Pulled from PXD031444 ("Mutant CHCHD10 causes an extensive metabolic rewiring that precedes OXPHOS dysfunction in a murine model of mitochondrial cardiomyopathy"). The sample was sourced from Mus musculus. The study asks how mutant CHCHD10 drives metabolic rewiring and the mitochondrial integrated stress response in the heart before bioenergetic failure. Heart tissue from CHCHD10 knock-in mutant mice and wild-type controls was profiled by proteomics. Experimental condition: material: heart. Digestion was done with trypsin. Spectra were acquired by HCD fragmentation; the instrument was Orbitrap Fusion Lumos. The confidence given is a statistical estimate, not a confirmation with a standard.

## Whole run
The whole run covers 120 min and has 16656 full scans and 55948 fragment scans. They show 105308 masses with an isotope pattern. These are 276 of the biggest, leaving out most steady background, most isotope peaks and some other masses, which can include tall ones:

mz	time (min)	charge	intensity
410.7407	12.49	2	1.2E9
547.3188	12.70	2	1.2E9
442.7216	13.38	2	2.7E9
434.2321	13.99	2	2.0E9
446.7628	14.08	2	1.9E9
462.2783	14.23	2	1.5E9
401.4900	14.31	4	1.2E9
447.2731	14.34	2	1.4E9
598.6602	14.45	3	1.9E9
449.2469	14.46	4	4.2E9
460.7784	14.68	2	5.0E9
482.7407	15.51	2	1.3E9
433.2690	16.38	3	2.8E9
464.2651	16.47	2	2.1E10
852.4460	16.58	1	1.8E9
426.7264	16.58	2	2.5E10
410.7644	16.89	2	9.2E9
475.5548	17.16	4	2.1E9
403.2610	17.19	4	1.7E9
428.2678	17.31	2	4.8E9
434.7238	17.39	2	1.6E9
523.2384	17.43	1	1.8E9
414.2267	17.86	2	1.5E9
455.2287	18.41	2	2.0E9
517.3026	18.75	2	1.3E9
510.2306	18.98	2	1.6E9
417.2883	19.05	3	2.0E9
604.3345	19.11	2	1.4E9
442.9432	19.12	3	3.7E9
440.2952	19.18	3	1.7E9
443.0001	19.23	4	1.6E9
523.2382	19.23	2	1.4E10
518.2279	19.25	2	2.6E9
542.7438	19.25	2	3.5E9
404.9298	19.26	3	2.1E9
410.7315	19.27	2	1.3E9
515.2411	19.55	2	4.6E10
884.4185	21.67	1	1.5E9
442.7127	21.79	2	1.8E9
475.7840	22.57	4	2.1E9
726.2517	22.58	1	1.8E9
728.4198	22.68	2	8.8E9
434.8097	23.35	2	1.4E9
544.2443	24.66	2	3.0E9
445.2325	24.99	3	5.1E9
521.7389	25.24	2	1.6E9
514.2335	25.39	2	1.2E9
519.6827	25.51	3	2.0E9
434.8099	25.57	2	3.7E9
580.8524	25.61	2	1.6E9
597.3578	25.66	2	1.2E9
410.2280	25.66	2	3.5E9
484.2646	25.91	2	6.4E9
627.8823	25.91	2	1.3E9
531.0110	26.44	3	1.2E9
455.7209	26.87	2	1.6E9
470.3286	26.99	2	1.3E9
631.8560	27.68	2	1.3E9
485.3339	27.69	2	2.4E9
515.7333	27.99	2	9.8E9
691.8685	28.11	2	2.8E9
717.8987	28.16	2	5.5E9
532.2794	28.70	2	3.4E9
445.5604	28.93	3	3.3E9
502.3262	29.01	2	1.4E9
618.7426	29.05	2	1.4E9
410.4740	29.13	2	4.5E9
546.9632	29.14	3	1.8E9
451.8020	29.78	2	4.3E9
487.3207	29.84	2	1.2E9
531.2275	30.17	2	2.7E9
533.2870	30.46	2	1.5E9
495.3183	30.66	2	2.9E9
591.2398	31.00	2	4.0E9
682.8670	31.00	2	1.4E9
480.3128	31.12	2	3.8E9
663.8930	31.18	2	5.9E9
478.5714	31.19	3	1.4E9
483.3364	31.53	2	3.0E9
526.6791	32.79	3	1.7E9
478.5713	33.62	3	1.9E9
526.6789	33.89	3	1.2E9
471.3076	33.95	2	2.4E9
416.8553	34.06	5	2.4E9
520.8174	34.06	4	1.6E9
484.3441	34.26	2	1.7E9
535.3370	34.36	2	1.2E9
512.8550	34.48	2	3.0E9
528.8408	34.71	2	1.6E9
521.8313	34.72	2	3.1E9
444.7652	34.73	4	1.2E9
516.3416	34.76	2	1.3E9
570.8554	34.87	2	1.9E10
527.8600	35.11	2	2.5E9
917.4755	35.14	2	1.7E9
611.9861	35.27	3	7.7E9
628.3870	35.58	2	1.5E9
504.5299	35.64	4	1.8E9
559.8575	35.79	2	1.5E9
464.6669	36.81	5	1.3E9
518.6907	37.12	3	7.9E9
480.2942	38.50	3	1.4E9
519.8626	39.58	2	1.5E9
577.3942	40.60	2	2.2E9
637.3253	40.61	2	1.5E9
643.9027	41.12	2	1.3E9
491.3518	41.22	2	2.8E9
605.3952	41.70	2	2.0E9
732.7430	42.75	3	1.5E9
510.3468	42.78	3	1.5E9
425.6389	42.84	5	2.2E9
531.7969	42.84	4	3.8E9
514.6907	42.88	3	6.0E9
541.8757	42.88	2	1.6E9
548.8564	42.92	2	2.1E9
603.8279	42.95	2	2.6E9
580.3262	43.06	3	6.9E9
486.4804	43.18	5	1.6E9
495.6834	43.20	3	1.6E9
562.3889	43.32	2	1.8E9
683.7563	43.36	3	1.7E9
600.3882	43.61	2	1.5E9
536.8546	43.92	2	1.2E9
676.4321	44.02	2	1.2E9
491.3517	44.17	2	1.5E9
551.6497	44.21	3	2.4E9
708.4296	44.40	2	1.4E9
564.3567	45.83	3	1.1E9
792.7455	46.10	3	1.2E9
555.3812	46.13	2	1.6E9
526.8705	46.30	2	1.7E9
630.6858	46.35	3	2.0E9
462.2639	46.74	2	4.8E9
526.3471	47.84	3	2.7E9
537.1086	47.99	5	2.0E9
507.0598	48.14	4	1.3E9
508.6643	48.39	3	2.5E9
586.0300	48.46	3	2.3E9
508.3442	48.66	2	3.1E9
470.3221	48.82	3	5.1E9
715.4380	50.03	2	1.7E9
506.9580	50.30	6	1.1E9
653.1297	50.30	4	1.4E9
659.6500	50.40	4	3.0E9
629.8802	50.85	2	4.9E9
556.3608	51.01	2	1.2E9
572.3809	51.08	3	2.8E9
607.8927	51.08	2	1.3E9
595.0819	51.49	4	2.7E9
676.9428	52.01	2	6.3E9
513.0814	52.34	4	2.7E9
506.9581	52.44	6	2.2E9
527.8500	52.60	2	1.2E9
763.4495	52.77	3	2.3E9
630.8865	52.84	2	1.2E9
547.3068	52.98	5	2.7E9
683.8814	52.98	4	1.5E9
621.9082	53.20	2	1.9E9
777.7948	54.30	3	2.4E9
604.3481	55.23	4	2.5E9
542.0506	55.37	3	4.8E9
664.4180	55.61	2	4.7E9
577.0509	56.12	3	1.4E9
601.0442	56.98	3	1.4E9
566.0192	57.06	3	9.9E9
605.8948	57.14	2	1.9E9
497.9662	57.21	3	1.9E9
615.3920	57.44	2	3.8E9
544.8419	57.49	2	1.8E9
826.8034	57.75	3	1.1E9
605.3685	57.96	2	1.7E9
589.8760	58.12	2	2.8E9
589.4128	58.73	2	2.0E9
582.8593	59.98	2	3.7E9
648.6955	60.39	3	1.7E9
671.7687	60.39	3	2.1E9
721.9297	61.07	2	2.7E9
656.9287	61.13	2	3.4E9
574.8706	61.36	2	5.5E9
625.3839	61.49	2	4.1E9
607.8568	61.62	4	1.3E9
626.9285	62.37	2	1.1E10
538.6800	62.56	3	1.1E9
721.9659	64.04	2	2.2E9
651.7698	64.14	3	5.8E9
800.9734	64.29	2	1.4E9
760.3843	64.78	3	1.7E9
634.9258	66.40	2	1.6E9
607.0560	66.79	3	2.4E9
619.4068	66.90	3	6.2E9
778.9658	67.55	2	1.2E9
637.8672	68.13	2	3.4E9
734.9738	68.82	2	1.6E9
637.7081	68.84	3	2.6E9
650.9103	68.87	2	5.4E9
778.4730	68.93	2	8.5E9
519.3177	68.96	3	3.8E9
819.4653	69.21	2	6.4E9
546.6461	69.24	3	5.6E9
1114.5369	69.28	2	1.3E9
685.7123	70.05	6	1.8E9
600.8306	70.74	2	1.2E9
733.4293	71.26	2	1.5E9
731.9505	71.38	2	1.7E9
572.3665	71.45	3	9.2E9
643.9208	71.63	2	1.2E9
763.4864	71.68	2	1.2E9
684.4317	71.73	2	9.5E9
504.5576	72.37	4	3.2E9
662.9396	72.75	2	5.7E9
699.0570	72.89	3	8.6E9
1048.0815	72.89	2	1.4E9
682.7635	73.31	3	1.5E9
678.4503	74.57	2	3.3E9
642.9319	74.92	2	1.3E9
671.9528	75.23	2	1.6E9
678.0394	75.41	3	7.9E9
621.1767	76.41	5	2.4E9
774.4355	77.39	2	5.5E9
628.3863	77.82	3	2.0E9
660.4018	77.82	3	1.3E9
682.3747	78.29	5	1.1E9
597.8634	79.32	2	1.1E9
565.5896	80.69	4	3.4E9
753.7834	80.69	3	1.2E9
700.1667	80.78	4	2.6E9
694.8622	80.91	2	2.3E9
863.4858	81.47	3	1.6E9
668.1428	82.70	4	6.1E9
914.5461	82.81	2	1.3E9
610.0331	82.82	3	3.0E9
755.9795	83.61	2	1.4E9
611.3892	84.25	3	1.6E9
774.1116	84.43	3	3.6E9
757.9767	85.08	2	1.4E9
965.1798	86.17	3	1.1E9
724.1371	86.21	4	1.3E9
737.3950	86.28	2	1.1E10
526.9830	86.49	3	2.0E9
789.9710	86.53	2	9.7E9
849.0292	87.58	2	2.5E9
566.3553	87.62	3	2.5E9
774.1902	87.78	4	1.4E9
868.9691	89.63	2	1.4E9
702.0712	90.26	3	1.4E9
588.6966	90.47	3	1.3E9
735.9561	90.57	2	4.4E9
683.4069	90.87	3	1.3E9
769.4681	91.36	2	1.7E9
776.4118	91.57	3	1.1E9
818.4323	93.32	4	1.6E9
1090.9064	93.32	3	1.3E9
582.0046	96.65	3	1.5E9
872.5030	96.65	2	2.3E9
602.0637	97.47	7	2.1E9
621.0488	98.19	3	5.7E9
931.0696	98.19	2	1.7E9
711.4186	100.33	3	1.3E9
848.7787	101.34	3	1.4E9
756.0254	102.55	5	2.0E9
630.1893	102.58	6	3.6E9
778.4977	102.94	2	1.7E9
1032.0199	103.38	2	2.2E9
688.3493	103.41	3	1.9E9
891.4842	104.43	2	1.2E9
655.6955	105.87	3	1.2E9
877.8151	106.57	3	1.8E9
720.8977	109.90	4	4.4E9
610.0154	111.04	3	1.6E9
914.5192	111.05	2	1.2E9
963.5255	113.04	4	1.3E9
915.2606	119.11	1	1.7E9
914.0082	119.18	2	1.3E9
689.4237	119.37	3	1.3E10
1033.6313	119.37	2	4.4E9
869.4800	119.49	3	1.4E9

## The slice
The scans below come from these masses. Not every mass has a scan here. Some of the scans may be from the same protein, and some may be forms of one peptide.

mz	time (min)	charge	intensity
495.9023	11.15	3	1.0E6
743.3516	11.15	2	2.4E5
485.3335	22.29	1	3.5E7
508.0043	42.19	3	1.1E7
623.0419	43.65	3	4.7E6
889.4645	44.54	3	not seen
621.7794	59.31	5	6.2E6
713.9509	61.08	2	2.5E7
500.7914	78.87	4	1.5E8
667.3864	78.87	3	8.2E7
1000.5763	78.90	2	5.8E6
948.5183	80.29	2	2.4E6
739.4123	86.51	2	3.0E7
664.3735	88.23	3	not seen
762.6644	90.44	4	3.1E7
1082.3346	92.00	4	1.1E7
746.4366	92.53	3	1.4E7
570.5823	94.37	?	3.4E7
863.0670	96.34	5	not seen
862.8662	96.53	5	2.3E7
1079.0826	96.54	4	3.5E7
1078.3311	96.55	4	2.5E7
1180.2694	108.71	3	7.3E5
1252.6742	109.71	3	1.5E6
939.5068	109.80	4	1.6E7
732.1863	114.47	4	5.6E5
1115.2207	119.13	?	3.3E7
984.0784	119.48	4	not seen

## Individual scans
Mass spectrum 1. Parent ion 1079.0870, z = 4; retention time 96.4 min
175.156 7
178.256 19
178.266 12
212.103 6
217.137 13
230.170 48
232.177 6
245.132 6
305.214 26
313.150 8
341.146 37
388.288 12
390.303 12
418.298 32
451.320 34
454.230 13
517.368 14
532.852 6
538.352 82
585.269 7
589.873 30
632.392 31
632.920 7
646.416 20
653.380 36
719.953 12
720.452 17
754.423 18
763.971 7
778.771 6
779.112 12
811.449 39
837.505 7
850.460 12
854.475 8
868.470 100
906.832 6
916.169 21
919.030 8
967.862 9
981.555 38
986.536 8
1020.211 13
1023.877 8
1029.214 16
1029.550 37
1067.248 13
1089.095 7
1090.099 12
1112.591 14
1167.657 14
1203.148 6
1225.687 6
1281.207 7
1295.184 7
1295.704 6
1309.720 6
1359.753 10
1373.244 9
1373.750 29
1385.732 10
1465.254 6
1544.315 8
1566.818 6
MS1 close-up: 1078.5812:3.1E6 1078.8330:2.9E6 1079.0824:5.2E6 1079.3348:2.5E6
Assigned peaks:
212.10  internal PGG
217.14  internal LM-CO
245.13  internal LM
305.21  intact tag
341.15  internal PGGE
390.30  a1+
418.30  b1+
451.32  y1+
454.23  internal PGGEL
517.37  b2+
532.85  b4++
538.35  y2+
585.27  internal PGGELM
589.87  b5++
632.39  b3+
646.42  b6++
653.38  y3+
719.95  b7++
720.45  b7++ 13C
754.42  y4+
778.77  b14+++
779.11  b14+++ 13C
811.45  y5+
850.46  y6-H2O+
868.47  y6+
981.56  y7+
1029.21  b22+++
1029.55  b22+++ 13C
1112.59  y8+
1167.66  b14++
1225.69  y9+
1373.24  b18++
1373.75  b18++ 13C
Rank 1: [TMTpro]-LVDK[TMTpro]NIFSFYLNRDPEGQPGGELMLGGTDSK[TMTpro] isolated at M+3 - 0.90; else [TMTpro]-LVDK[TMTpro]NIFSFYLN[Deamidated]RDPEGQPGGELMLGGTDSK[TMTpro] isolated at M+2 - 0.05
Source protein: Cathepsin D (Ctsd, P18242)

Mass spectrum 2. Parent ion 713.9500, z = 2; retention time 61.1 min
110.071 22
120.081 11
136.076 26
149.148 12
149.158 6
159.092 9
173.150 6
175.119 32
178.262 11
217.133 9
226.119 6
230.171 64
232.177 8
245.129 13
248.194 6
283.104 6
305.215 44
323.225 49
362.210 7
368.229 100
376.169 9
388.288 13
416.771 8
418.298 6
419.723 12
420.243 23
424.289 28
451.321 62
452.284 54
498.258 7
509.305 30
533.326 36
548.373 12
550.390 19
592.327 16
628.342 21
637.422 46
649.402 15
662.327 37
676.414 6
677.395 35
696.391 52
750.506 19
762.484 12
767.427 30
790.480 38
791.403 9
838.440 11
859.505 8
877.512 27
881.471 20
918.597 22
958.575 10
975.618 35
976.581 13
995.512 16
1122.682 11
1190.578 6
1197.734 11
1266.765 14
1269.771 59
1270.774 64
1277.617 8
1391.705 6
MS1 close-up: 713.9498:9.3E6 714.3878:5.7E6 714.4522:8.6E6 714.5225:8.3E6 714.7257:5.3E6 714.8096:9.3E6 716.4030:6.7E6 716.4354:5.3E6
Assigned peaks:
120.08  imm(F)
226.12  internal GPA
305.22  intact tag
424.29  a1+
451.32  y1+
452.28  b1+
509.31  b2+
550.39  y2+
637.42  y3+
649.40  a4+
677.40  b4+
750.51  y4+
762.48  a5+
790.48  b5+
859.51  b6-H2O+
877.51  b6+
918.60  y6+
958.58  b7-H2O+
975.62  y7+
976.58  b7+
Rank 1: [TMTpro]-FGPALSVK[TMTpro] - 0.99
Source protein: Polyadenylate-binding protein 1 (Pabpc1, P29341)

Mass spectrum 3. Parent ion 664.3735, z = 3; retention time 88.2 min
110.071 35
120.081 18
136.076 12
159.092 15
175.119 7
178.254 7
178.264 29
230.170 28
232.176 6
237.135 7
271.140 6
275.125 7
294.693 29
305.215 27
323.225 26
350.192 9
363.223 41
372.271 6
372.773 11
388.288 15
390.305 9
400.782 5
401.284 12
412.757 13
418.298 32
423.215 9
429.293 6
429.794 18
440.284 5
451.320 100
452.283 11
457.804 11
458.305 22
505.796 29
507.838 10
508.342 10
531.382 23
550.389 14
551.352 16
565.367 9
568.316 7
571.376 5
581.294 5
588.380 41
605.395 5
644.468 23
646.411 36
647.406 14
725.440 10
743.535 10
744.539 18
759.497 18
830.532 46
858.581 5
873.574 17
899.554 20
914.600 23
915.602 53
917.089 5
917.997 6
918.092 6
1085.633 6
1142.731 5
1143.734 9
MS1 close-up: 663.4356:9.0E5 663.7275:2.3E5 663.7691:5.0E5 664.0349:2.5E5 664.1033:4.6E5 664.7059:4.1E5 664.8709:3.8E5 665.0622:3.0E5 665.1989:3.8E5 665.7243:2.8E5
Assigned peaks:
110.07  imm(H)
159.09  imm(W)
237.14  internal VH
275.13  internal HH
294.69  y2++
305.22  intact tag
363.22  y3++
390.31  a1+
412.76  y4++
418.30  b1+
423.22  internal WVH
451.32  y1+
505.80  y5++
531.38  b2+
581.29  y6++
588.38  y2+
646.41  b3+
725.44  y3+
759.50  b4+
830.53  b5+
Rank 1: [TMTpro]-ILDIAC[Trioxidation]WVHHK[TMTpro] - 0.90
Source protein: Cathepsin D (Ctsd, P18242)

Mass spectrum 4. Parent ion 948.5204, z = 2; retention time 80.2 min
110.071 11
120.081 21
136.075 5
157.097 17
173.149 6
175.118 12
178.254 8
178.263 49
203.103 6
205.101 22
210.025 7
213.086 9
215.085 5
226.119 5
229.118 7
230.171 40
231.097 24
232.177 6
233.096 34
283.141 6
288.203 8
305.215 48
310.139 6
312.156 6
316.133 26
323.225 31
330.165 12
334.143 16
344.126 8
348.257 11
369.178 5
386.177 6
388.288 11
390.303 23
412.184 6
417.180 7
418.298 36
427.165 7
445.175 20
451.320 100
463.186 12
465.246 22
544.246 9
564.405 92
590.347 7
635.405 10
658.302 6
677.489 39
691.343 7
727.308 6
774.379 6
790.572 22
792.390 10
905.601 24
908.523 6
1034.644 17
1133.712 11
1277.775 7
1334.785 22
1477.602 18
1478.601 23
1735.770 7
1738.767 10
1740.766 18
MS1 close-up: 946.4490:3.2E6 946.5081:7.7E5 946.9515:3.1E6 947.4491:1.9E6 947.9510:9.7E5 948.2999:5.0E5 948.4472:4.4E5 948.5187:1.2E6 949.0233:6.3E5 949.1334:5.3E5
Assigned peaks:
157.10  internal VG
203.10  internal TE-CO
205.10  a2+
213.09  internal TE-H2O
215.09  b2-H2O+
229.12  internal EV
231.10  internal TE
233.10  b2+
305.22  intact tag
312.16  internal TEV-H2O
316.13  b3-H2O+
330.17  internal TEV
334.14  b3+
445.18  b4-H2O+
451.32  y1+
463.19  b4+
544.25  b5-H2O+
564.41  y2+
677.49  y3+
790.57  y4+
905.60  y5+
1034.64  y6+
1133.71  y7+
1277.78  y9+
1334.79  y10+
Rank 1: TMTEVGGSVEDLILK[TMTpro] - 0.99
Source protein: Cathepsin D (Ctsd, P18242)

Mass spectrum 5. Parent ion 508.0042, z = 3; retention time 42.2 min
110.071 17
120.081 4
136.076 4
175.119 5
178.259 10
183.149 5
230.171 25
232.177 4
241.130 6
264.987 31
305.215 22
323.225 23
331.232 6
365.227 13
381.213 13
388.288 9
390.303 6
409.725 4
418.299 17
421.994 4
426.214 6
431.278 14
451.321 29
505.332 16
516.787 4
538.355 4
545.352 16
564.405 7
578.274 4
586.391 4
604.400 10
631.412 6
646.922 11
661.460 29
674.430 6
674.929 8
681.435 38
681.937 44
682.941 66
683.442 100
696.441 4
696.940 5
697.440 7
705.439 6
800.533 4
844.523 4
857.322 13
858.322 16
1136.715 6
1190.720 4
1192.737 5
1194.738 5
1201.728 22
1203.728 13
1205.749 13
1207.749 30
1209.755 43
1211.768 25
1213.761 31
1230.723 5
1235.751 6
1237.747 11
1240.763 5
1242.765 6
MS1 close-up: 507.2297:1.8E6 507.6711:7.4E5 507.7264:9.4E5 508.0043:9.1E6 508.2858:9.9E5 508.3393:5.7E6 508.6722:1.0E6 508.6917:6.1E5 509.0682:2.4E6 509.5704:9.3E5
Assigned peaks:
305.22  intact tag
331.23  y3++
390.30  a1+
418.30  b1+
431.28  b5++
451.32  y1+
505.33  b2+
564.41  y2+
586.39  b3-H2O+
604.40  b3+
661.46  y3+
800.53  y4-NH3+
844.52  b5-NH3+
Rank 1: [TMTpro]-ISVTRPLK[TMTpro] - 0.99
Source protein: Complement factor B (Cfb, P04186)

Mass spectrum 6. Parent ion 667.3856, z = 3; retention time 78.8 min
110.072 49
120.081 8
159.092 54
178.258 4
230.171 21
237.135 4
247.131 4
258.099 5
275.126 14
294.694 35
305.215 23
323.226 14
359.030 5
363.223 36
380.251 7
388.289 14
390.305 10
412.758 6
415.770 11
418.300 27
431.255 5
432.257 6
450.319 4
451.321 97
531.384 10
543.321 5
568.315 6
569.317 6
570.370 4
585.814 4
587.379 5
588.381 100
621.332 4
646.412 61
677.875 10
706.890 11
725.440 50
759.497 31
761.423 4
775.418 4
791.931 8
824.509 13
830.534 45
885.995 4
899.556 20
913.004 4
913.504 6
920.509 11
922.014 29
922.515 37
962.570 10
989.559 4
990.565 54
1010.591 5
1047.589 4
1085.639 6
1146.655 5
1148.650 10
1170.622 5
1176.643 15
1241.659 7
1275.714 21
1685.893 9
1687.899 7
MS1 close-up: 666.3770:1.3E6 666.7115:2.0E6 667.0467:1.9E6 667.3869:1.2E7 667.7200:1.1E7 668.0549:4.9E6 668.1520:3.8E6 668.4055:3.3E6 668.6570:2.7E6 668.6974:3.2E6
Compared with scan 3, this peptide measures about 9.04 Da heavier. The peaks in common include scan 3's b4+, b5+, y1+, y2+, y2++, y3+, y3++ and y4++. Moved by the same mass, divided by the ion's charge: that scan's y6++ to 585.81.
Assigned peaks:
110.07  imm(H)
159.09  imm(W)
237.14  internal VH
247.13  internal HH-CO
275.13  internal HH
294.69  y2++
305.22  intact tag
363.22  y3++
390.31  a1+
412.76  y4++
418.30  b1+
451.32  y1+
531.38  b2+
570.37  y2-H2O+
585.81  y6++
588.38  y2+
621.33  y7++
646.41  b3+
677.88  y8++
706.89  b9++
725.44  y3+
759.50  b4+
775.42  b10++
791.93  y10++
824.51  y4+
830.53  b5+
962.57  a6+
990.57  b6+
1010.59  y5+
1148.65  a7+
1170.62  y6+
1176.64  b7+
1241.66  y7+
1275.71  b8+
Rank 1: [TMTpro]-ILDIAC[Carbamidomethyl]WVHHK[TMTpro] - 0.99
Source protein: Cathepsin D (Ctsd, P18242)

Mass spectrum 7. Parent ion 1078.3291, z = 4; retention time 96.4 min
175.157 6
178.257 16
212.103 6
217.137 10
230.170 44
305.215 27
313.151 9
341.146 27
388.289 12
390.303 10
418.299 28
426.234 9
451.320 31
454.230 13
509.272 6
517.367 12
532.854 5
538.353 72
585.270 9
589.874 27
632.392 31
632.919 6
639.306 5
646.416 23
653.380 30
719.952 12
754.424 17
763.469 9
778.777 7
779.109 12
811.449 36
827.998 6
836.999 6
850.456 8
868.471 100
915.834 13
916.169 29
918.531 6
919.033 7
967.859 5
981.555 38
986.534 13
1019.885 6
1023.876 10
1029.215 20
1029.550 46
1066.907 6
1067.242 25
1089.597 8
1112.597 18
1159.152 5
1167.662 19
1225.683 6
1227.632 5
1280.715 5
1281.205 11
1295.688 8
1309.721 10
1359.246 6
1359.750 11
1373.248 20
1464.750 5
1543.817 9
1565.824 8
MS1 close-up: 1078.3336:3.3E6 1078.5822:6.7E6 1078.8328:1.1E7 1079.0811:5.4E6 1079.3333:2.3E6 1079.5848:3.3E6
Assigned peaks:
212.10  internal PGG
305.22  intact tag
341.15  internal PGGE
390.30  a1+
418.30  b1+
451.32  y1+
454.23  internal PGGEL
517.37  b2+
532.85  b4++
538.35  y2+
585.27  internal PGGELM
589.87  b5++
632.39  b3+
646.42  b6++
653.38  y3+
719.95  b7++
754.42  y4+
763.47  b8++
778.78  b14+++
779.11  b14+++ 13C
811.45  y5+
828.00  b9-H2O++
837.00  b9++
850.46  y6-H2O+
868.47  y6+
915.83  b18+++
916.17  b18+++ 13C
918.53  b10++
919.03  b10++ 13C
981.56  y7+
1029.22  b22+++
1029.55  b22+++ 13C
1066.91  b23+++
1112.60  y8+
1159.15  b14-NH3++
1167.66  b14++
1225.68  y9+
1280.72  b16++
1281.21  b16++ 13C
1373.25  b18++
1565.82  y13+
Rank 1: [TMTpro]-LVDK[TMTpro]NIFSFYLNRDPEGQPGGELMLGGTDSK[TMTpro] - 0.99
Source protein: Cathepsin D (Ctsd, P18242)

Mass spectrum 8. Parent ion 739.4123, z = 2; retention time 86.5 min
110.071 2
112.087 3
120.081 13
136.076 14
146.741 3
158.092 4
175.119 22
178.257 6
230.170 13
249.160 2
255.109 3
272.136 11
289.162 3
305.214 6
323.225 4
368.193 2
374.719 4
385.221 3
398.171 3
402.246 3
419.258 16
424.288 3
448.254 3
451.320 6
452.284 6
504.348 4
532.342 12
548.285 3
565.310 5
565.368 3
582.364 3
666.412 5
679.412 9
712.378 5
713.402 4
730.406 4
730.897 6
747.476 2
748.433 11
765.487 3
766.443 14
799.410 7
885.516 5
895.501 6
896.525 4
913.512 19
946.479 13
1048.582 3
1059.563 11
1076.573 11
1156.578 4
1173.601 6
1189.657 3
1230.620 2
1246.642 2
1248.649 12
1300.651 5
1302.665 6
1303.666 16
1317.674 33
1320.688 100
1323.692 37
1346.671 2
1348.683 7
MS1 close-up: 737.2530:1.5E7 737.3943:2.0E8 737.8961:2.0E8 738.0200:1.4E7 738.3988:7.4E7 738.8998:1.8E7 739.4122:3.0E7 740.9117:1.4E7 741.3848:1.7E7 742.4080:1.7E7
Assigned peaks:
112.09  imm(R-NH3)
120.08  imm(F)
136.08  imm(Y)
158.09  y1-NH3+
175.12  y1+
272.14  y2-NH3+
289.16  y2+
305.21  intact tag
385.22  y3-NH3+
398.17  internal SFY
402.25  y3+
419.26  b1+
504.35  a2+
532.34  b2+
548.29  y4-NH3+
565.31  y4+
679.41  b3+
712.38  y5+
730.41  p-H2O++
730.90  p-NH3++
748.43  b4-H2O+
766.44  b4+
799.41  y6+
885.52  a5+
895.50  b5-H2O+
913.51  b5+
946.48  y7+
1048.58  a6+
1059.56  y8+
1076.57  b6+
1189.66  b7+
Rank 1: [TMTpro]-NIFSFYLNR - 0.99
Source protein: Cathepsin D (Ctsd, P18242)

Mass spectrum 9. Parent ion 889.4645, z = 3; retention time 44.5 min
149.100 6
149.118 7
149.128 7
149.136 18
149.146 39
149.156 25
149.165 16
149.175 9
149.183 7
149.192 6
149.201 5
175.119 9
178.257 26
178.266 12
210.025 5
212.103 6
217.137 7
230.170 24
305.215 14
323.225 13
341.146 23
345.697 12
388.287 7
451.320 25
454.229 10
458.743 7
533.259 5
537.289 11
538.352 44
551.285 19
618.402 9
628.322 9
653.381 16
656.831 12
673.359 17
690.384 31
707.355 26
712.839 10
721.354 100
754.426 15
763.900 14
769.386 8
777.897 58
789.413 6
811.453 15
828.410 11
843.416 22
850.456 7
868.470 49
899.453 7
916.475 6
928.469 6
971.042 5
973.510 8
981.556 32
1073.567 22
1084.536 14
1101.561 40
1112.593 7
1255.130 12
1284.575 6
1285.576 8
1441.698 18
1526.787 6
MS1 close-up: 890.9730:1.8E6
Against scan 7, this peptide measures about 1643.92 Da lighter. Recurring here: scan 7's y1+, y2+, y3+, y4+, y5+, y6+, y7+ and y8+. Moved by the same mass, divided by the ion's charge: scan 7's b14++ to 345.70 (b3++ here), b18++ to 551.29 (b7++ here).
Assigned peaks:
212.10  internal PGG
305.22  intact tag
341.15  internal PGGE
345.70  b3++
451.32  y1+
454.23  internal PGGEL
458.74  b5++
538.35  y2+
551.29  b7++
628.32  b9++
653.38  y3+
656.83  b10++
673.36  b3-NH3+
690.38  b3+
712.84  b11-NH3++
721.35  b11++
754.43  y4+
769.39  b12-NH3++
777.90  b12++
811.45  y5+
843.42  b13++
850.46  y6-H2O+
868.47  y6+
899.45  b5-NH3+
916.48  b5+
928.47  b15++
973.51  b6+
981.56  y7+
1073.57  a7+
1084.54  b7-NH3+
1101.56  b7+
1112.59  y8+
1441.70  b11+
Rank 1: [TMTpro]-NRDPEGQPGGELMLGGTDSK[TMTpro] - 0.99
Source protein: Cathepsin D (Ctsd, P18242)

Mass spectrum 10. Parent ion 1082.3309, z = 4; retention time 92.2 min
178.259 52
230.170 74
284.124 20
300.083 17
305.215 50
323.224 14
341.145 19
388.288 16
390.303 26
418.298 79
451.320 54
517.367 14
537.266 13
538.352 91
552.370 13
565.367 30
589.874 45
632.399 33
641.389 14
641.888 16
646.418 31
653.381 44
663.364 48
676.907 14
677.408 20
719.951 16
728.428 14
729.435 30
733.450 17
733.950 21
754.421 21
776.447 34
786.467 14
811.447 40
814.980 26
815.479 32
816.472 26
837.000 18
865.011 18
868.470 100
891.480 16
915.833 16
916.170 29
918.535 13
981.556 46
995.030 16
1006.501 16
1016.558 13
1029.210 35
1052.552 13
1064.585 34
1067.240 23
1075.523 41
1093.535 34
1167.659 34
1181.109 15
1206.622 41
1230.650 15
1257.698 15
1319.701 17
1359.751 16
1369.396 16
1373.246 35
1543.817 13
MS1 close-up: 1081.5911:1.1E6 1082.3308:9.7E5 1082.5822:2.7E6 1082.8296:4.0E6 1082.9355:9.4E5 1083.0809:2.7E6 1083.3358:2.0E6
Compared with scan 7, the neutral mass is about 16.01 Da heavier. Recurring here: that scan's b22+++, y1+, y2+, y3+, y4+, y5+, y6+ and y7+.
Assigned peaks:
284.12  internal PEG
305.22  intact tag
341.15  internal PGGE
390.30  a1+
418.30  b1+
451.32  y1+
517.37  b2+
538.35  y2+
589.87  b5++
632.40  b3+
646.42  b6++
653.38  y3+
719.95  b7++
754.42  y4+
811.45  y5+
837.00  b9++
868.47  y6+
915.83  b18+++
916.17  b18+++ 13C
918.54  b10++
981.56  y7+
1029.21  b22+++
1064.59  y8-CH4SO+
1167.66  b14++
1373.25  b18++
Rank 1: [TMTpro]-LVDK[TMTpro]NIFSFYLNRDPEGQPGGELM[Oxidation]LGGTDSK[TMTpro] - 0.98
Source protein: Cathepsin D (Ctsd, P18242)

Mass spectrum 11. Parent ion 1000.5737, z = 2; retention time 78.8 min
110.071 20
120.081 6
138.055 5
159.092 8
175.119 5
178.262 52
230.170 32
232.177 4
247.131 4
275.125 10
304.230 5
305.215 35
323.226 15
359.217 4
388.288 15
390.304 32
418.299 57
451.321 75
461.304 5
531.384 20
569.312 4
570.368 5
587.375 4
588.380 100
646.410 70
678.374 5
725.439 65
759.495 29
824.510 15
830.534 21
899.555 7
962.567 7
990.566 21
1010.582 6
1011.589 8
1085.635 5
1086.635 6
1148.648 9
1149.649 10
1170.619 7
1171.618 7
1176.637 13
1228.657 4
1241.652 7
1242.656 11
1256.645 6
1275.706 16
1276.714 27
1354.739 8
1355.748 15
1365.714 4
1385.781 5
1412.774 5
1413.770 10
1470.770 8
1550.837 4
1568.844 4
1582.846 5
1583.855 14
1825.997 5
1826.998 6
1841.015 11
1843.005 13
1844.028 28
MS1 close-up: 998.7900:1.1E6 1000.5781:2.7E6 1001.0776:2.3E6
The same neutral mass as scan 6, at another charge and at about the same time. Recurring here: that scan's b8+, y1+, y2+, y3+, y4+, y5+, y6+ and y7+.
Assigned peaks:
110.07  imm(H)
159.09  imm(W)
247.13  internal HH-CO
275.13  internal HH
305.22  intact tag
390.30  a1+
418.30  b1+
451.32  y1+
531.38  b2+
570.37  y2-H2O+
588.38  y2+
646.41  b3+
725.44  y3+
759.50  b4+
824.51  y4+
830.53  b5+
962.57  a6+
990.57  b6+
1010.58  y5+
1148.65  a7+
1149.65  a7+ 13C
1170.62  y6+
1171.62  y6+ 13C
1176.64  b7+
1241.65  y7+
1242.66  y7+ 13C
1275.71  b8+
1354.74  y8+
1412.77  b9+
1582.85  y10+
Rank 1: [TMTpro]-ILDIAC[Carbamidomethyl]WVHHK[TMTpro] - 0.99
Source protein: Cathepsin D (Ctsd, P18242)

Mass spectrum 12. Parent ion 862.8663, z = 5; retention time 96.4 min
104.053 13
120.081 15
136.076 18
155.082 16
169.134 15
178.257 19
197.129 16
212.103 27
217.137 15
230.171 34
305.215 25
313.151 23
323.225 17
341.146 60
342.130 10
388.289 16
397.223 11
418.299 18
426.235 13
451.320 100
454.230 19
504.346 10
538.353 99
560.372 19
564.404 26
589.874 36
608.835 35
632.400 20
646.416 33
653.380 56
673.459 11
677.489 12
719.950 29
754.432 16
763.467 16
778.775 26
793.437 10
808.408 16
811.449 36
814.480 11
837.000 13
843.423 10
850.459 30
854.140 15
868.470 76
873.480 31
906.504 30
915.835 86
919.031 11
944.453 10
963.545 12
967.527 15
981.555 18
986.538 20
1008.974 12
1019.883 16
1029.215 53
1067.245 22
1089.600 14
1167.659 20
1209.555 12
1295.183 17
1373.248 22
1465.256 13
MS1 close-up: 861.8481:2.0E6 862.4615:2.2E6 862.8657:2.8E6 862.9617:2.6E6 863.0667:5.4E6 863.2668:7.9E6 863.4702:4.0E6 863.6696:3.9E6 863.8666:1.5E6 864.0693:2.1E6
Same neutral mass as scan 7, in a different charge state and at about the same time. Recurring here: that scan's b22+++, y1+, y2+, y3+, y4+, y5+, y6+ and y7+.
Assigned peaks:
104.05  imm(M)
120.08  imm(F)
136.08  imm(Y)
155.08  internal PG
212.10  internal PGG
305.22  intact tag
341.15  internal PGGE
342.13  internal DPE
397.22  y5-H2O++
418.30  b1+
451.32  y1+
454.23  internal PGGEL
538.35  y2+
589.87  b5++
632.40  b3+
646.42  b6++
653.38  y3+
719.95  b7++
754.43  y4+
763.47  b8++
778.78  b14+++
793.44  y5-H2O+
811.45  y5+
837.00  b9++
850.46  y6-H2O+
854.14  b16+++
868.47  y6+
915.84  b18+++
963.55  y7-H2O+
981.56  y7+
1029.22  b22+++
1167.66  b14++
1373.25  b18++
Rank 1: [TMTpro]-LVDK[TMTpro]NIFSFYLNRDPEGQPGGELMLGGTDSK[TMTpro] - 0.99
Source protein: Cathepsin D (Ctsd, P18242)

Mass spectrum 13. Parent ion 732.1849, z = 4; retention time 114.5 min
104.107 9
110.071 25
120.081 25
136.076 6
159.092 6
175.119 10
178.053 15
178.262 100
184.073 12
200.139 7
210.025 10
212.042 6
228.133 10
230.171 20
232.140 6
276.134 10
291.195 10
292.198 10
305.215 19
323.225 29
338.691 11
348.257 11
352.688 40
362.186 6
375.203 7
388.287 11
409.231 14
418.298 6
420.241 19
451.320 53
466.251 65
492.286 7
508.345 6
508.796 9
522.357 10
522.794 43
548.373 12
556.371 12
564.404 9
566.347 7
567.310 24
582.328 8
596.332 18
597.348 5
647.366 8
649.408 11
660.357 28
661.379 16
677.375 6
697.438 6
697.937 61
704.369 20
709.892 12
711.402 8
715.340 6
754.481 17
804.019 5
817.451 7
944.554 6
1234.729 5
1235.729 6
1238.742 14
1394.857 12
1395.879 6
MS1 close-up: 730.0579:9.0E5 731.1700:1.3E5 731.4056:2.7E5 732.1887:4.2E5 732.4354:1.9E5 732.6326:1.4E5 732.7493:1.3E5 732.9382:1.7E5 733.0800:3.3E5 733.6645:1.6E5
Assigned peaks:
110.07  imm(H)
120.08  imm(F)
159.09  imm(W)
200.14  internal IN-CO
228.13  internal IN
276.13  internal FQ
305.22  intact tag
352.69  b3++
375.20  internal NLF
409.23  b4++
420.24  b1+
451.32  y1+
466.25  b5++
522.79  b6++
556.37  y4++
566.35  y2+
567.31  b2+
596.33  b7++
649.41  y5++
660.36  b8++
697.94  y6++
704.37  b3+
709.89  b9++
754.48  y7++
804.02  y8++
817.45  b4+
944.55  internal PWLK[TMTpro]D
1394.86  y6+
Rank 1: [TMTpro]-DFHINLFQVLPWLK[TMTpro]DK[TMTpro] - 0.99
Source protein: Complement factor B (Cfb, P04186)

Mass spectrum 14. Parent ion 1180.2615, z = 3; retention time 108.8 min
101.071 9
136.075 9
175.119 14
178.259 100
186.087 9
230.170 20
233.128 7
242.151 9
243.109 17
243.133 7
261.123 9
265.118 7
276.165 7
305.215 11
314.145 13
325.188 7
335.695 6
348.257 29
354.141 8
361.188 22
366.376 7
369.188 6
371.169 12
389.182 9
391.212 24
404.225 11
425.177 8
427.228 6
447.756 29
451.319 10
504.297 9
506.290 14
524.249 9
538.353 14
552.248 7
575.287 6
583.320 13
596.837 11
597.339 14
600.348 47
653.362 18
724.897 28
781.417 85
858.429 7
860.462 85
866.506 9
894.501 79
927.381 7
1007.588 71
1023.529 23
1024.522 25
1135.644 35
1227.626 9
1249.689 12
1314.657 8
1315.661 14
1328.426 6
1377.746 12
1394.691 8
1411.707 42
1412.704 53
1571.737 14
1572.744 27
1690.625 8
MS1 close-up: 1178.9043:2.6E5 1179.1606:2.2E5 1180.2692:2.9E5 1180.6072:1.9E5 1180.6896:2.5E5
Assigned peaks:
101.07  imm(Q)
136.08  imm(Y)
175.12  y1+
186.09  internal QG
233.13  internal YP-CO
242.15  internal QL
243.11  internal QGG
243.13  internal LE
261.12  internal YP
276.17  y2+
305.22  intact tag
314.15  internal GGQA
325.19  internal PVQ
371.17  internal QGGQ
389.18  internal PSGF
404.23  y3+
506.29  b3+
552.25  internal PSGFY
583.32  y5-NH3+
600.35  y5+
653.36  b4+
781.42  b5+
860.46  y7+
866.51  a6+
894.50  b6+
1007.59  b7+
1023.53  y8+
1135.64  b8+
1227.63  y10+
1249.69  b10+
1314.66  y11+
1315.66  y11+ 13C
1377.75  b11+
1411.71  y12+
1412.70  y12+ 13C
1571.74  y13+
1572.74  y13+ 13C
Rank 1: [TMTpro]-GGSFQLLQGGQALEYLC[Carbamidomethyl]PSGFYPYPVQTR isolated at M+1 - 0.99
Source protein: Complement factor B (Cfb, P04186)

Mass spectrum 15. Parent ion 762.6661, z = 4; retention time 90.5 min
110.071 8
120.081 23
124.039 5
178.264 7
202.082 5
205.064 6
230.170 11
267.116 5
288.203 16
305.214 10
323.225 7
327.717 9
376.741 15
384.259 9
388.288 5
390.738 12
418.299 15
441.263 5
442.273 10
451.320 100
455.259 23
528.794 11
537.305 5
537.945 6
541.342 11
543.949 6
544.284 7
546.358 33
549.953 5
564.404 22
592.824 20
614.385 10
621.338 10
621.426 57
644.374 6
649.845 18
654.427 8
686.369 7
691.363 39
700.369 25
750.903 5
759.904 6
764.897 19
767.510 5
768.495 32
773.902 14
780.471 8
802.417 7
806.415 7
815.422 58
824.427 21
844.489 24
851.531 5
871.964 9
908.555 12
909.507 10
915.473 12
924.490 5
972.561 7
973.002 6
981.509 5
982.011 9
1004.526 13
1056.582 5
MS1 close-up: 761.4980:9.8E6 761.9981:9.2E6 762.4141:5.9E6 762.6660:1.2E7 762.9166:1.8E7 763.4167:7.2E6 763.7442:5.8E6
Assigned peaks:
110.07  imm(H)
120.08  imm(F)
202.08  internal SN
205.06  internal GM[Oxidation]
305.21  intact tag
390.74  b4++
418.30  b1+
451.32  y1+
455.26  b5++
528.79  b6++
546.36  b2+
564.40  y2+
592.82  b7++
621.34  b8++
621.43  y3+
649.85  b9++
691.36  b10-H2O++
700.37  b10++
764.90  b11-H2O++
768.50  y4+
773.90  b11++
780.47  b4+
815.42  b12-H2O++
824.43  b12++
851.53  y5-CH4SO+
871.96  b13-H2O++
908.56  y6-CH4SO+
909.51  b5+
915.47  b14-H2O++
924.49  b14++
973.00  b15-NH3++
981.51  b15++
982.01  b15++ 13C
1056.58  b6+
Rank 1: [TMTpro]-LQPHEFQGGTFTISNLGM[Oxidation]FGIK[TMTpro] isolated at M+1 - 0.90
Source protein: Dihydrolipoyllysine-residue acetyltransferase component of pyruvate dehydrogenase complex, mitochondrial (Dlat, Q8BMF4)

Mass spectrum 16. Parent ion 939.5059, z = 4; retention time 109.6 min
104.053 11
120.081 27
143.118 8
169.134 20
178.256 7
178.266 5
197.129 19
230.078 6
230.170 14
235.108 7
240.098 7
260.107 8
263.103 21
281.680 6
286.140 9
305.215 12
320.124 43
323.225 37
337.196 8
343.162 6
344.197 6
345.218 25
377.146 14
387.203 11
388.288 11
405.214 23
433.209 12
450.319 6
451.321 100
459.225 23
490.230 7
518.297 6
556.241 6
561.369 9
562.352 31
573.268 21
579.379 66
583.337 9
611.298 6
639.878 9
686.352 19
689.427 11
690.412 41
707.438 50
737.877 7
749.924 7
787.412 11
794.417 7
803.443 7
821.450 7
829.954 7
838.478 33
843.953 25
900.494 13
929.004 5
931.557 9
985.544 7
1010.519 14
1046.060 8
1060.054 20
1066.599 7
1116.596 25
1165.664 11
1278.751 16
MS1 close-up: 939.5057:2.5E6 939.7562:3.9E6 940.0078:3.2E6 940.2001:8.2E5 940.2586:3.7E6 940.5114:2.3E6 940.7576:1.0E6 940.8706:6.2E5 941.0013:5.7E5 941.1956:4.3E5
Assigned peaks:
104.05  imm(M)
120.08  imm(F)
169.13  internal PV-CO
197.13  internal PV
230.08  internal DN
235.11  internal FD-CO
260.11  internal MQ
263.10  internal FD
281.68  y2-NH3++
286.14  internal DGI
305.22  intact tag
343.16  internal DNL
344.20  internal PVF
377.15  internal FDN
451.32  y1+
459.23  internal PVFD
490.23  internal FDNL
561.37  y2-H2O+
562.35  y2-NH3+
573.27  internal PVFDN
579.38  y2+
686.35  internal PVFDNL
689.43  y3-H2O+
690.41  y3-NH3+
707.44  y3+
737.88  b11-H2O++
794.42  b12-H2O++
821.45  y4-NH3+
838.48  y4+
1010.52  b16++
1060.05  b17++
1116.60  b18++
Rank 1: [TMTpro]-FDGILGMGYPHISVNNVLPVFDNLMQQK[TMTpro] - 0.90
Source protein: Cathepsin D (Ctsd, P18242)

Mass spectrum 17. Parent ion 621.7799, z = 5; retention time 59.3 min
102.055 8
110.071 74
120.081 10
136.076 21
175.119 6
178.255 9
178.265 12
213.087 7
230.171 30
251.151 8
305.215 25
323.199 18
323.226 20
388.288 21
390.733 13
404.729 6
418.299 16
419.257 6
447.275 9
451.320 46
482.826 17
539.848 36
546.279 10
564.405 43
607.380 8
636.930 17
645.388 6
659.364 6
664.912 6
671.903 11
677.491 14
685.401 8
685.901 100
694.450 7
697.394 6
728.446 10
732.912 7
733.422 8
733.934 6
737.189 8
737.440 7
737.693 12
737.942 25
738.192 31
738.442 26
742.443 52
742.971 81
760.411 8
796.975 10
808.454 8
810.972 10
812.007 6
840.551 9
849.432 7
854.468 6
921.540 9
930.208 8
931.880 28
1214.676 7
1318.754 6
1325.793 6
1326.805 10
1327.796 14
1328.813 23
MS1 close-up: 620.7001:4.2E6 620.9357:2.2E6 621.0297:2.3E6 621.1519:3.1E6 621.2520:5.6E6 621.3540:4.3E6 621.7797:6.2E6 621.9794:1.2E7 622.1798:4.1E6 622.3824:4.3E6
Assigned peaks:
102.06  imm(E)
110.07  imm(H)
136.08  imm(Y)
213.09  internal PD
251.15  internal LH
305.22  intact tag
418.30  b1+
451.32  y1+
482.83  b4++
539.85  b5++
564.41  y2+
636.93  y5++
645.39  internal PDK[TMTpro]
677.49  y3+
685.90  b7++
694.45  y6++
733.93  b8-NH3++
742.44  b8++
742.97  y7++
808.45  internal PDK[TMTpro]Y
810.97  b9++
840.55  y4+
921.54  internal PDK[TMTpro]YI
Rank 1: [TMTpro]-LGGK[TMTpro]NYELHPDK[TMTpro]YILK[TMTpro] - 0.99
Source protein: Cathepsin D (Ctsd, P18242)

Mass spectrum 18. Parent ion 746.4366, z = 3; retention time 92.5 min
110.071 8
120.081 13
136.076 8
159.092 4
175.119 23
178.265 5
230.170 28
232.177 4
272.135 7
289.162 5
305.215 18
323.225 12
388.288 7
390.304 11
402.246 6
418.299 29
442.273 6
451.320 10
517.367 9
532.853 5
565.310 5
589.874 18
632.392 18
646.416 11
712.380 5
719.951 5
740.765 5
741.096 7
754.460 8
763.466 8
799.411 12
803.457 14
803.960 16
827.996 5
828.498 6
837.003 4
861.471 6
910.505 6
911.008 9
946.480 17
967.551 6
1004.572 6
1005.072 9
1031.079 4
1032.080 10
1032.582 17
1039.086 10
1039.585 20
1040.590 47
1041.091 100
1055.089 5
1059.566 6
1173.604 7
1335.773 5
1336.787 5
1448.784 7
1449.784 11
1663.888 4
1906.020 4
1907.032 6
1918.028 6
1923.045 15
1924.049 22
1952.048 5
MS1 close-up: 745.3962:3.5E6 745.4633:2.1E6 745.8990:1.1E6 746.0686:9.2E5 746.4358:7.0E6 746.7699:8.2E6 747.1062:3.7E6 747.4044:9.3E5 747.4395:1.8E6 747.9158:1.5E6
Compared with scan 8, the neutral mass is about 759.48 Da heavier. Recurring here: that scan's y1+, y2+, y3+, y4+, y5+, y6+, y7+ and y8+.
Assigned peaks:
120.08  imm(F)
136.08  imm(Y)
175.12  y1+
272.14  y2-NH3+
289.16  y2+
305.22  intact tag
390.30  a1+
402.25  y3+
418.30  b1+
517.37  b2+
532.85  b4++
565.31  y4+
589.87  b5++
632.39  b3+
646.42  b6++
712.38  y5+
719.95  b7++
740.77  p-NH3+++
741.10  p-NH3+++ 13C
754.46  b8-H2O++
763.47  b8++
799.41  y6+
803.46  y10++
803.96  y10++ 13C
828.00  b9-H2O++
828.50  b9-H2O++ 13C
837.00  b9++
910.51  y12++
911.01  y12++ 13C
946.48  y7+
1059.57  y8+
1173.60  y9+
Rank 1: [TMTpro]-LVDK[TMTpro]NIFSFYLNR - 0.99
Source protein: Cathepsin D (Ctsd, P18242)

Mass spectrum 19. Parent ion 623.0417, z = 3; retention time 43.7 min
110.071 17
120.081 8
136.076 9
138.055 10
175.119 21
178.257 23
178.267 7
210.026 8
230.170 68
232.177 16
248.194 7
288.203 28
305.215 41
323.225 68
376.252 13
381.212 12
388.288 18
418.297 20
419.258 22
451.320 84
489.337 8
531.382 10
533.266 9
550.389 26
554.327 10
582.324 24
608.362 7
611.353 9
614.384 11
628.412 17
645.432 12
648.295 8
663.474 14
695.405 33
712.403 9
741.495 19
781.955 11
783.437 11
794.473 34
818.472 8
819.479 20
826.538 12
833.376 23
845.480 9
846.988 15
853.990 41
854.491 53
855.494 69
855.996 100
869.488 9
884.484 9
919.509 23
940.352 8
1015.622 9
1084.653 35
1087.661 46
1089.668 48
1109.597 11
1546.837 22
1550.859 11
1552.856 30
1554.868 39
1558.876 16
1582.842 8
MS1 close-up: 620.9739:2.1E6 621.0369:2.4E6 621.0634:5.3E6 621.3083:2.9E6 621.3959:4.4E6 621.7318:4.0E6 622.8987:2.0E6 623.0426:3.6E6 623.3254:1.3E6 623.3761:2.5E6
Assigned peaks:
305.22  intact tag
323.23  b3++
376.25  b1+
451.32  y1+
489.34  b2+
611.35  y2+
628.41  b3-NH3+
645.43  b3+
712.40  y3+
741.50  b4-NH3+
783.44  y4+
884.48  y5+
1109.60  y7+
Rank 1: [TMTpro]-ALRLPQTATC[Carbamidomethyl]K[TMTpro] - 0.99
Source protein: Complement factor B (Cfb, P04186)

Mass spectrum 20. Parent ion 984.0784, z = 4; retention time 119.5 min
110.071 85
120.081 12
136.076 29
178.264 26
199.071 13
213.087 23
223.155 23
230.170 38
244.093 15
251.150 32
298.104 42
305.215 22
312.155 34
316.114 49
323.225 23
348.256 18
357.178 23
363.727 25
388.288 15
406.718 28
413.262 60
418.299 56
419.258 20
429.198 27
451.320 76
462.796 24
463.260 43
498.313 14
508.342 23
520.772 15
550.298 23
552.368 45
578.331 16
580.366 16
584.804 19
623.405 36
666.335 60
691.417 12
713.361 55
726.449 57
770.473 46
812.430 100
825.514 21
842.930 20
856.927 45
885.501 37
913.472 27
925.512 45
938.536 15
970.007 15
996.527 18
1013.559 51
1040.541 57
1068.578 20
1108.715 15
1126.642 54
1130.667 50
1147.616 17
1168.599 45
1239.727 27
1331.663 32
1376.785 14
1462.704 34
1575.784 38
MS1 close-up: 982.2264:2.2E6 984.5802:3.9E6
Assigned peaks:
110.07  imm(H)
120.08  imm(F)
305.22  intact tag
418.30  b1+
451.32  y1+
508.34  y2+
726.45  b4+
825.51  b5+
1108.72  b8+
1130.67  y7+
Rank 1: [TMTpro]-LPPNVVAIPDVVQAATGADILVFVVPHQFIGK[TMTpro] - 0.60
Source protein: Glycerol-3-phosphate dehydrogenase [NAD(+)], cytoplasmic (Gpd1, P13707), if the peptide is right

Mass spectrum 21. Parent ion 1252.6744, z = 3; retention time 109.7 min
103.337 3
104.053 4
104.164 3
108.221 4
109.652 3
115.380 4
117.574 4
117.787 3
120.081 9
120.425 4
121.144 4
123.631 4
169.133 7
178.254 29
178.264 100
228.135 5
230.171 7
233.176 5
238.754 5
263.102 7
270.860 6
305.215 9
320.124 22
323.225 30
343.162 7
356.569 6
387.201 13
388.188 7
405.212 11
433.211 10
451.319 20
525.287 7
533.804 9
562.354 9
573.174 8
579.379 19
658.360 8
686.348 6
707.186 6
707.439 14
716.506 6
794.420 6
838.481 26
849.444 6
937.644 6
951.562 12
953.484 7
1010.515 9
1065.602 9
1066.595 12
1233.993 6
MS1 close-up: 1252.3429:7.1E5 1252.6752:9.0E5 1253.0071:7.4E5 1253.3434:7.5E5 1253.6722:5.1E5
Assigned peaks:
104.05  imm(M)
120.08  imm(F)
305.22  intact tag
343.16  internal DNL
451.32  y1+
562.35  y2-NH3+
579.38  y2+
686.35  internal PVFDNL
707.44  y3+
794.42  b12-H2O++
838.48  y4+
951.56  y5+
953.48  b15++
1010.52  b16++
1065.60  y6+
Rank 1: [TMTpro]-FDGILGMGYPHISVNNVLPVFDNLMQQK[TMTpro] isolated at M+1 - 0.90
Source protein: Cathepsin D (Ctsd, P18242)

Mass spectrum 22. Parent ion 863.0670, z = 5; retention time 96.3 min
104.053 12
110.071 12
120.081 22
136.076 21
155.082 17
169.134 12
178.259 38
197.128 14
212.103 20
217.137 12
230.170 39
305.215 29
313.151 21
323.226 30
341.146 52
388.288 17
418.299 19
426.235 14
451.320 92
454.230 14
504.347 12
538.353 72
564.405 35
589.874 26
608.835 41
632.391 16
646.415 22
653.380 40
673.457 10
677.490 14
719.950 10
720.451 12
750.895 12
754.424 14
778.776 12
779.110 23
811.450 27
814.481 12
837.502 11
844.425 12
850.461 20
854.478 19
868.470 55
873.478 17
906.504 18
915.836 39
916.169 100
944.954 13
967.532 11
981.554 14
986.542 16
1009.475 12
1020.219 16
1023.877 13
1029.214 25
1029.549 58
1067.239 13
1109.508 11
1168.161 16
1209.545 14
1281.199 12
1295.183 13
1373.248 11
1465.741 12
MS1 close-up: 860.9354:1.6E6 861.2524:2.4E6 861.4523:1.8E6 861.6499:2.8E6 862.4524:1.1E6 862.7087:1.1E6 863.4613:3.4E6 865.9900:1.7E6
Assigned peaks:
104.05  imm(M)
120.08  imm(F)
136.08  imm(Y)
212.10  internal PGG
305.22  intact tag
341.15  internal PGGE
418.30  b1+
451.32  y1+
454.23  internal PGGEL
538.35  y2+
589.87  b5++
632.39  b3+
646.42  b6++
653.38  y3+
719.95  b7++
720.45  b7++ 13C
754.42  y4+
778.78  b14+++
779.11  b14+++ 13C
811.45  y5+
850.46  y6-H2O+
868.47  y6+
915.84  b18+++
916.17  b18+++ 13C
981.55  y7+
1029.21  b22+++
1029.55  b22+++ 13C
1373.25  b18++
Rank 1: [TMTpro]-LVDK[TMTpro]NIFSFYLNRDPEGQPGGELMLGGTDSK[TMTpro] isolated at M+1 - 0.90; else [TMTpro]-LVDK[TMTpro]NIFSFYLN[Deamidated]RDPEGQPGGELMLGGTDSK[TMTpro] - 0.10
Source protein: Cathepsin D (Ctsd, P18242)

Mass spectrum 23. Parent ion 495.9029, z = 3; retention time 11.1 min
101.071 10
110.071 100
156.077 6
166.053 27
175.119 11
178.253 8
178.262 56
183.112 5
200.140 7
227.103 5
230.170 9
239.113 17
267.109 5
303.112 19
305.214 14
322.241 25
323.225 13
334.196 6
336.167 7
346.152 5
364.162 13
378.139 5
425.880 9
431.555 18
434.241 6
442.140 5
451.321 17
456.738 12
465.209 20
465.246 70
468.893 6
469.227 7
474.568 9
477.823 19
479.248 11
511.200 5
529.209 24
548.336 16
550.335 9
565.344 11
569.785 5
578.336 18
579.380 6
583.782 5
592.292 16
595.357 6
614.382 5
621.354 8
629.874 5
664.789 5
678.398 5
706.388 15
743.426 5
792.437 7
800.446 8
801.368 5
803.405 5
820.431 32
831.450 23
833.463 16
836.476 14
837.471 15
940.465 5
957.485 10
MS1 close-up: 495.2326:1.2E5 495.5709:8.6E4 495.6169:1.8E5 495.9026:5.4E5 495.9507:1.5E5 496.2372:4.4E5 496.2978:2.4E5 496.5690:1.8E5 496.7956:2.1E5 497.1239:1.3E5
Assigned peaks:
101.07  imm(Q)
110.07  imm(H)
166.05  y1+
227.10  internal PE
239.11  y2-CH4SO+
267.11  internal EH
303.11  y2+
305.21  intact tag
346.15  internal HPE-H2O
364.16  internal HPE
465.21  y4-CH4SO+
465.25  b1+
474.57  p-CH4SO+++
479.25  b5++
511.20  y4-H2O+
529.21  y4+
550.34  a2+
578.34  b2+
583.78  b7-NH3++
592.29  b7++
678.40  a3+
706.39  b3+
792.44  a4+
803.41  b4-NH3+
820.43  b4+
940.47  b5-NH3+
957.49  b5+
Rank 1: [TMTpro]-C[Carbamidomethyl]LQNHPEHM[Oxidation] - 0.99
Source protein: Glycerol-3-phosphate dehydrogenase [NAD(+)], cytoplasmic (Gpd1, P13707)

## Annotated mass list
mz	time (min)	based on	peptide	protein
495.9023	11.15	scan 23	[TMTpro]-C[Carbamidomethyl]LQNHPEHM[Oxidation]	Gpd1
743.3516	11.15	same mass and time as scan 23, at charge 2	[TMTpro]-C[Carbamidomethyl]LQNHPEHM[Oxidation]	Gpd1
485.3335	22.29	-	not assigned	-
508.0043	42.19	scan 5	[TMTpro]-ISVTRPLK[TMTpro]	Cfb
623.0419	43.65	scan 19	[TMTpro]-ALRLPQTATC[Carbamidomethyl]K[TMTpro]	Cfb
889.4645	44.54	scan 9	[TMTpro]-NRDPEGQPGGELMLGGTDSK[TMTpro]	Ctsd
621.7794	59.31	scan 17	[TMTpro]-LGGK[TMTpro]NYELHPDK[TMTpro]YILK[TMTpro]	Ctsd
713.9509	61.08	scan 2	[TMTpro]-FGPALSVK[TMTpro]	Pabpc1
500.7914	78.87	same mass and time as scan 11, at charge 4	[TMTpro]-ILDIAC[Carbamidomethyl]WVHHK[TMTpro]	Ctsd
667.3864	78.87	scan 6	[TMTpro]-ILDIAC[Carbamidomethyl]WVHHK[TMTpro]	Ctsd
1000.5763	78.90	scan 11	[TMTpro]-ILDIAC[Carbamidomethyl]WVHHK[TMTpro]	Ctsd
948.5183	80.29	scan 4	TMTEVGGSVEDLILK[TMTpro]	Ctsd
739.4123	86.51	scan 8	[TMTpro]-NIFSFYLNR	Ctsd
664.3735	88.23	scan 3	[TMTpro]-ILDIAC[Trioxidation]WVHHK[TMTpro]	Ctsd
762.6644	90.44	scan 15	[TMTpro]-LQPHEFQGGTFTISNLGM[Oxidation]FGIK[TMTpro] isolated at M+1	Dlat
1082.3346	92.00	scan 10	[TMTpro]-LVDK[TMTpro]NIFSFYLNRDPEGQPGGELM[Oxidation]LGGTDSK[TMTpro]	Ctsd
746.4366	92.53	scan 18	[TMTpro]-LVDK[TMTpro]NIFSFYLNR	Ctsd
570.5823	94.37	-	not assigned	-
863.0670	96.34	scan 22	[TMTpro]-LVDK[TMTpro]NIFSFYLNRDPEGQPGGELMLGGTDSK[TMTpro] isolated at M+1	Ctsd
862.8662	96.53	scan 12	[TMTpro]-LVDK[TMTpro]NIFSFYLNRDPEGQPGGELMLGGTDSK[TMTpro]	Ctsd
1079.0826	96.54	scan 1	[TMTpro]-LVDK[TMTpro]NIFSFYLNRDPEGQPGGELMLGGTDSK[TMTpro] isolated at M+3	Ctsd
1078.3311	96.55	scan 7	[TMTpro]-LVDK[TMTpro]NIFSFYLNRDPEGQPGGELMLGGTDSK[TMTpro]	Ctsd
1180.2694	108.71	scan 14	[TMTpro]-GGSFQLLQGGQALEYLC[Carbamidomethyl]PSGFYPYPVQTR isolated at M+1	Cfb
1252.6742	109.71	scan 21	[TMTpro]-FDGILGMGYPHISVNNVLPVFDNLMQQK[TMTpro] isolated at M+1	Ctsd
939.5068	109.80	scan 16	[TMTpro]-FDGILGMGYPHISVNNVLPVFDNLMQQK[TMTpro]	Ctsd
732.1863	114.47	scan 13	[TMTpro]-DFHINLFQVLPWLK[TMTpro]DK[TMTpro]	Cfb
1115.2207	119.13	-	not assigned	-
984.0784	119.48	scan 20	[TMTpro]-LPPNVVAIPDVVQAATGADILVFVVPHQFIGK[TMTpro] (uncertain)	Gpd1, if the peptide is right

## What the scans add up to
- Scans 1, 3, 4, 6, 7, 8, 9, 10, 11, 12, 16, 17, 18, 21 and 22: 8 peptides of Cathepsin D (Ctsd, P18242). These scans cover residues 35-49, 112-122, 193-251 and 340-355 of its 410 residues.
- Scans 5, 13, 14 and 19: 4 peptides of Complement factor B (Cfb, P04186). These scans cover residues 43-71, 496-503, 603-613 and 737-752 of its 761 residues.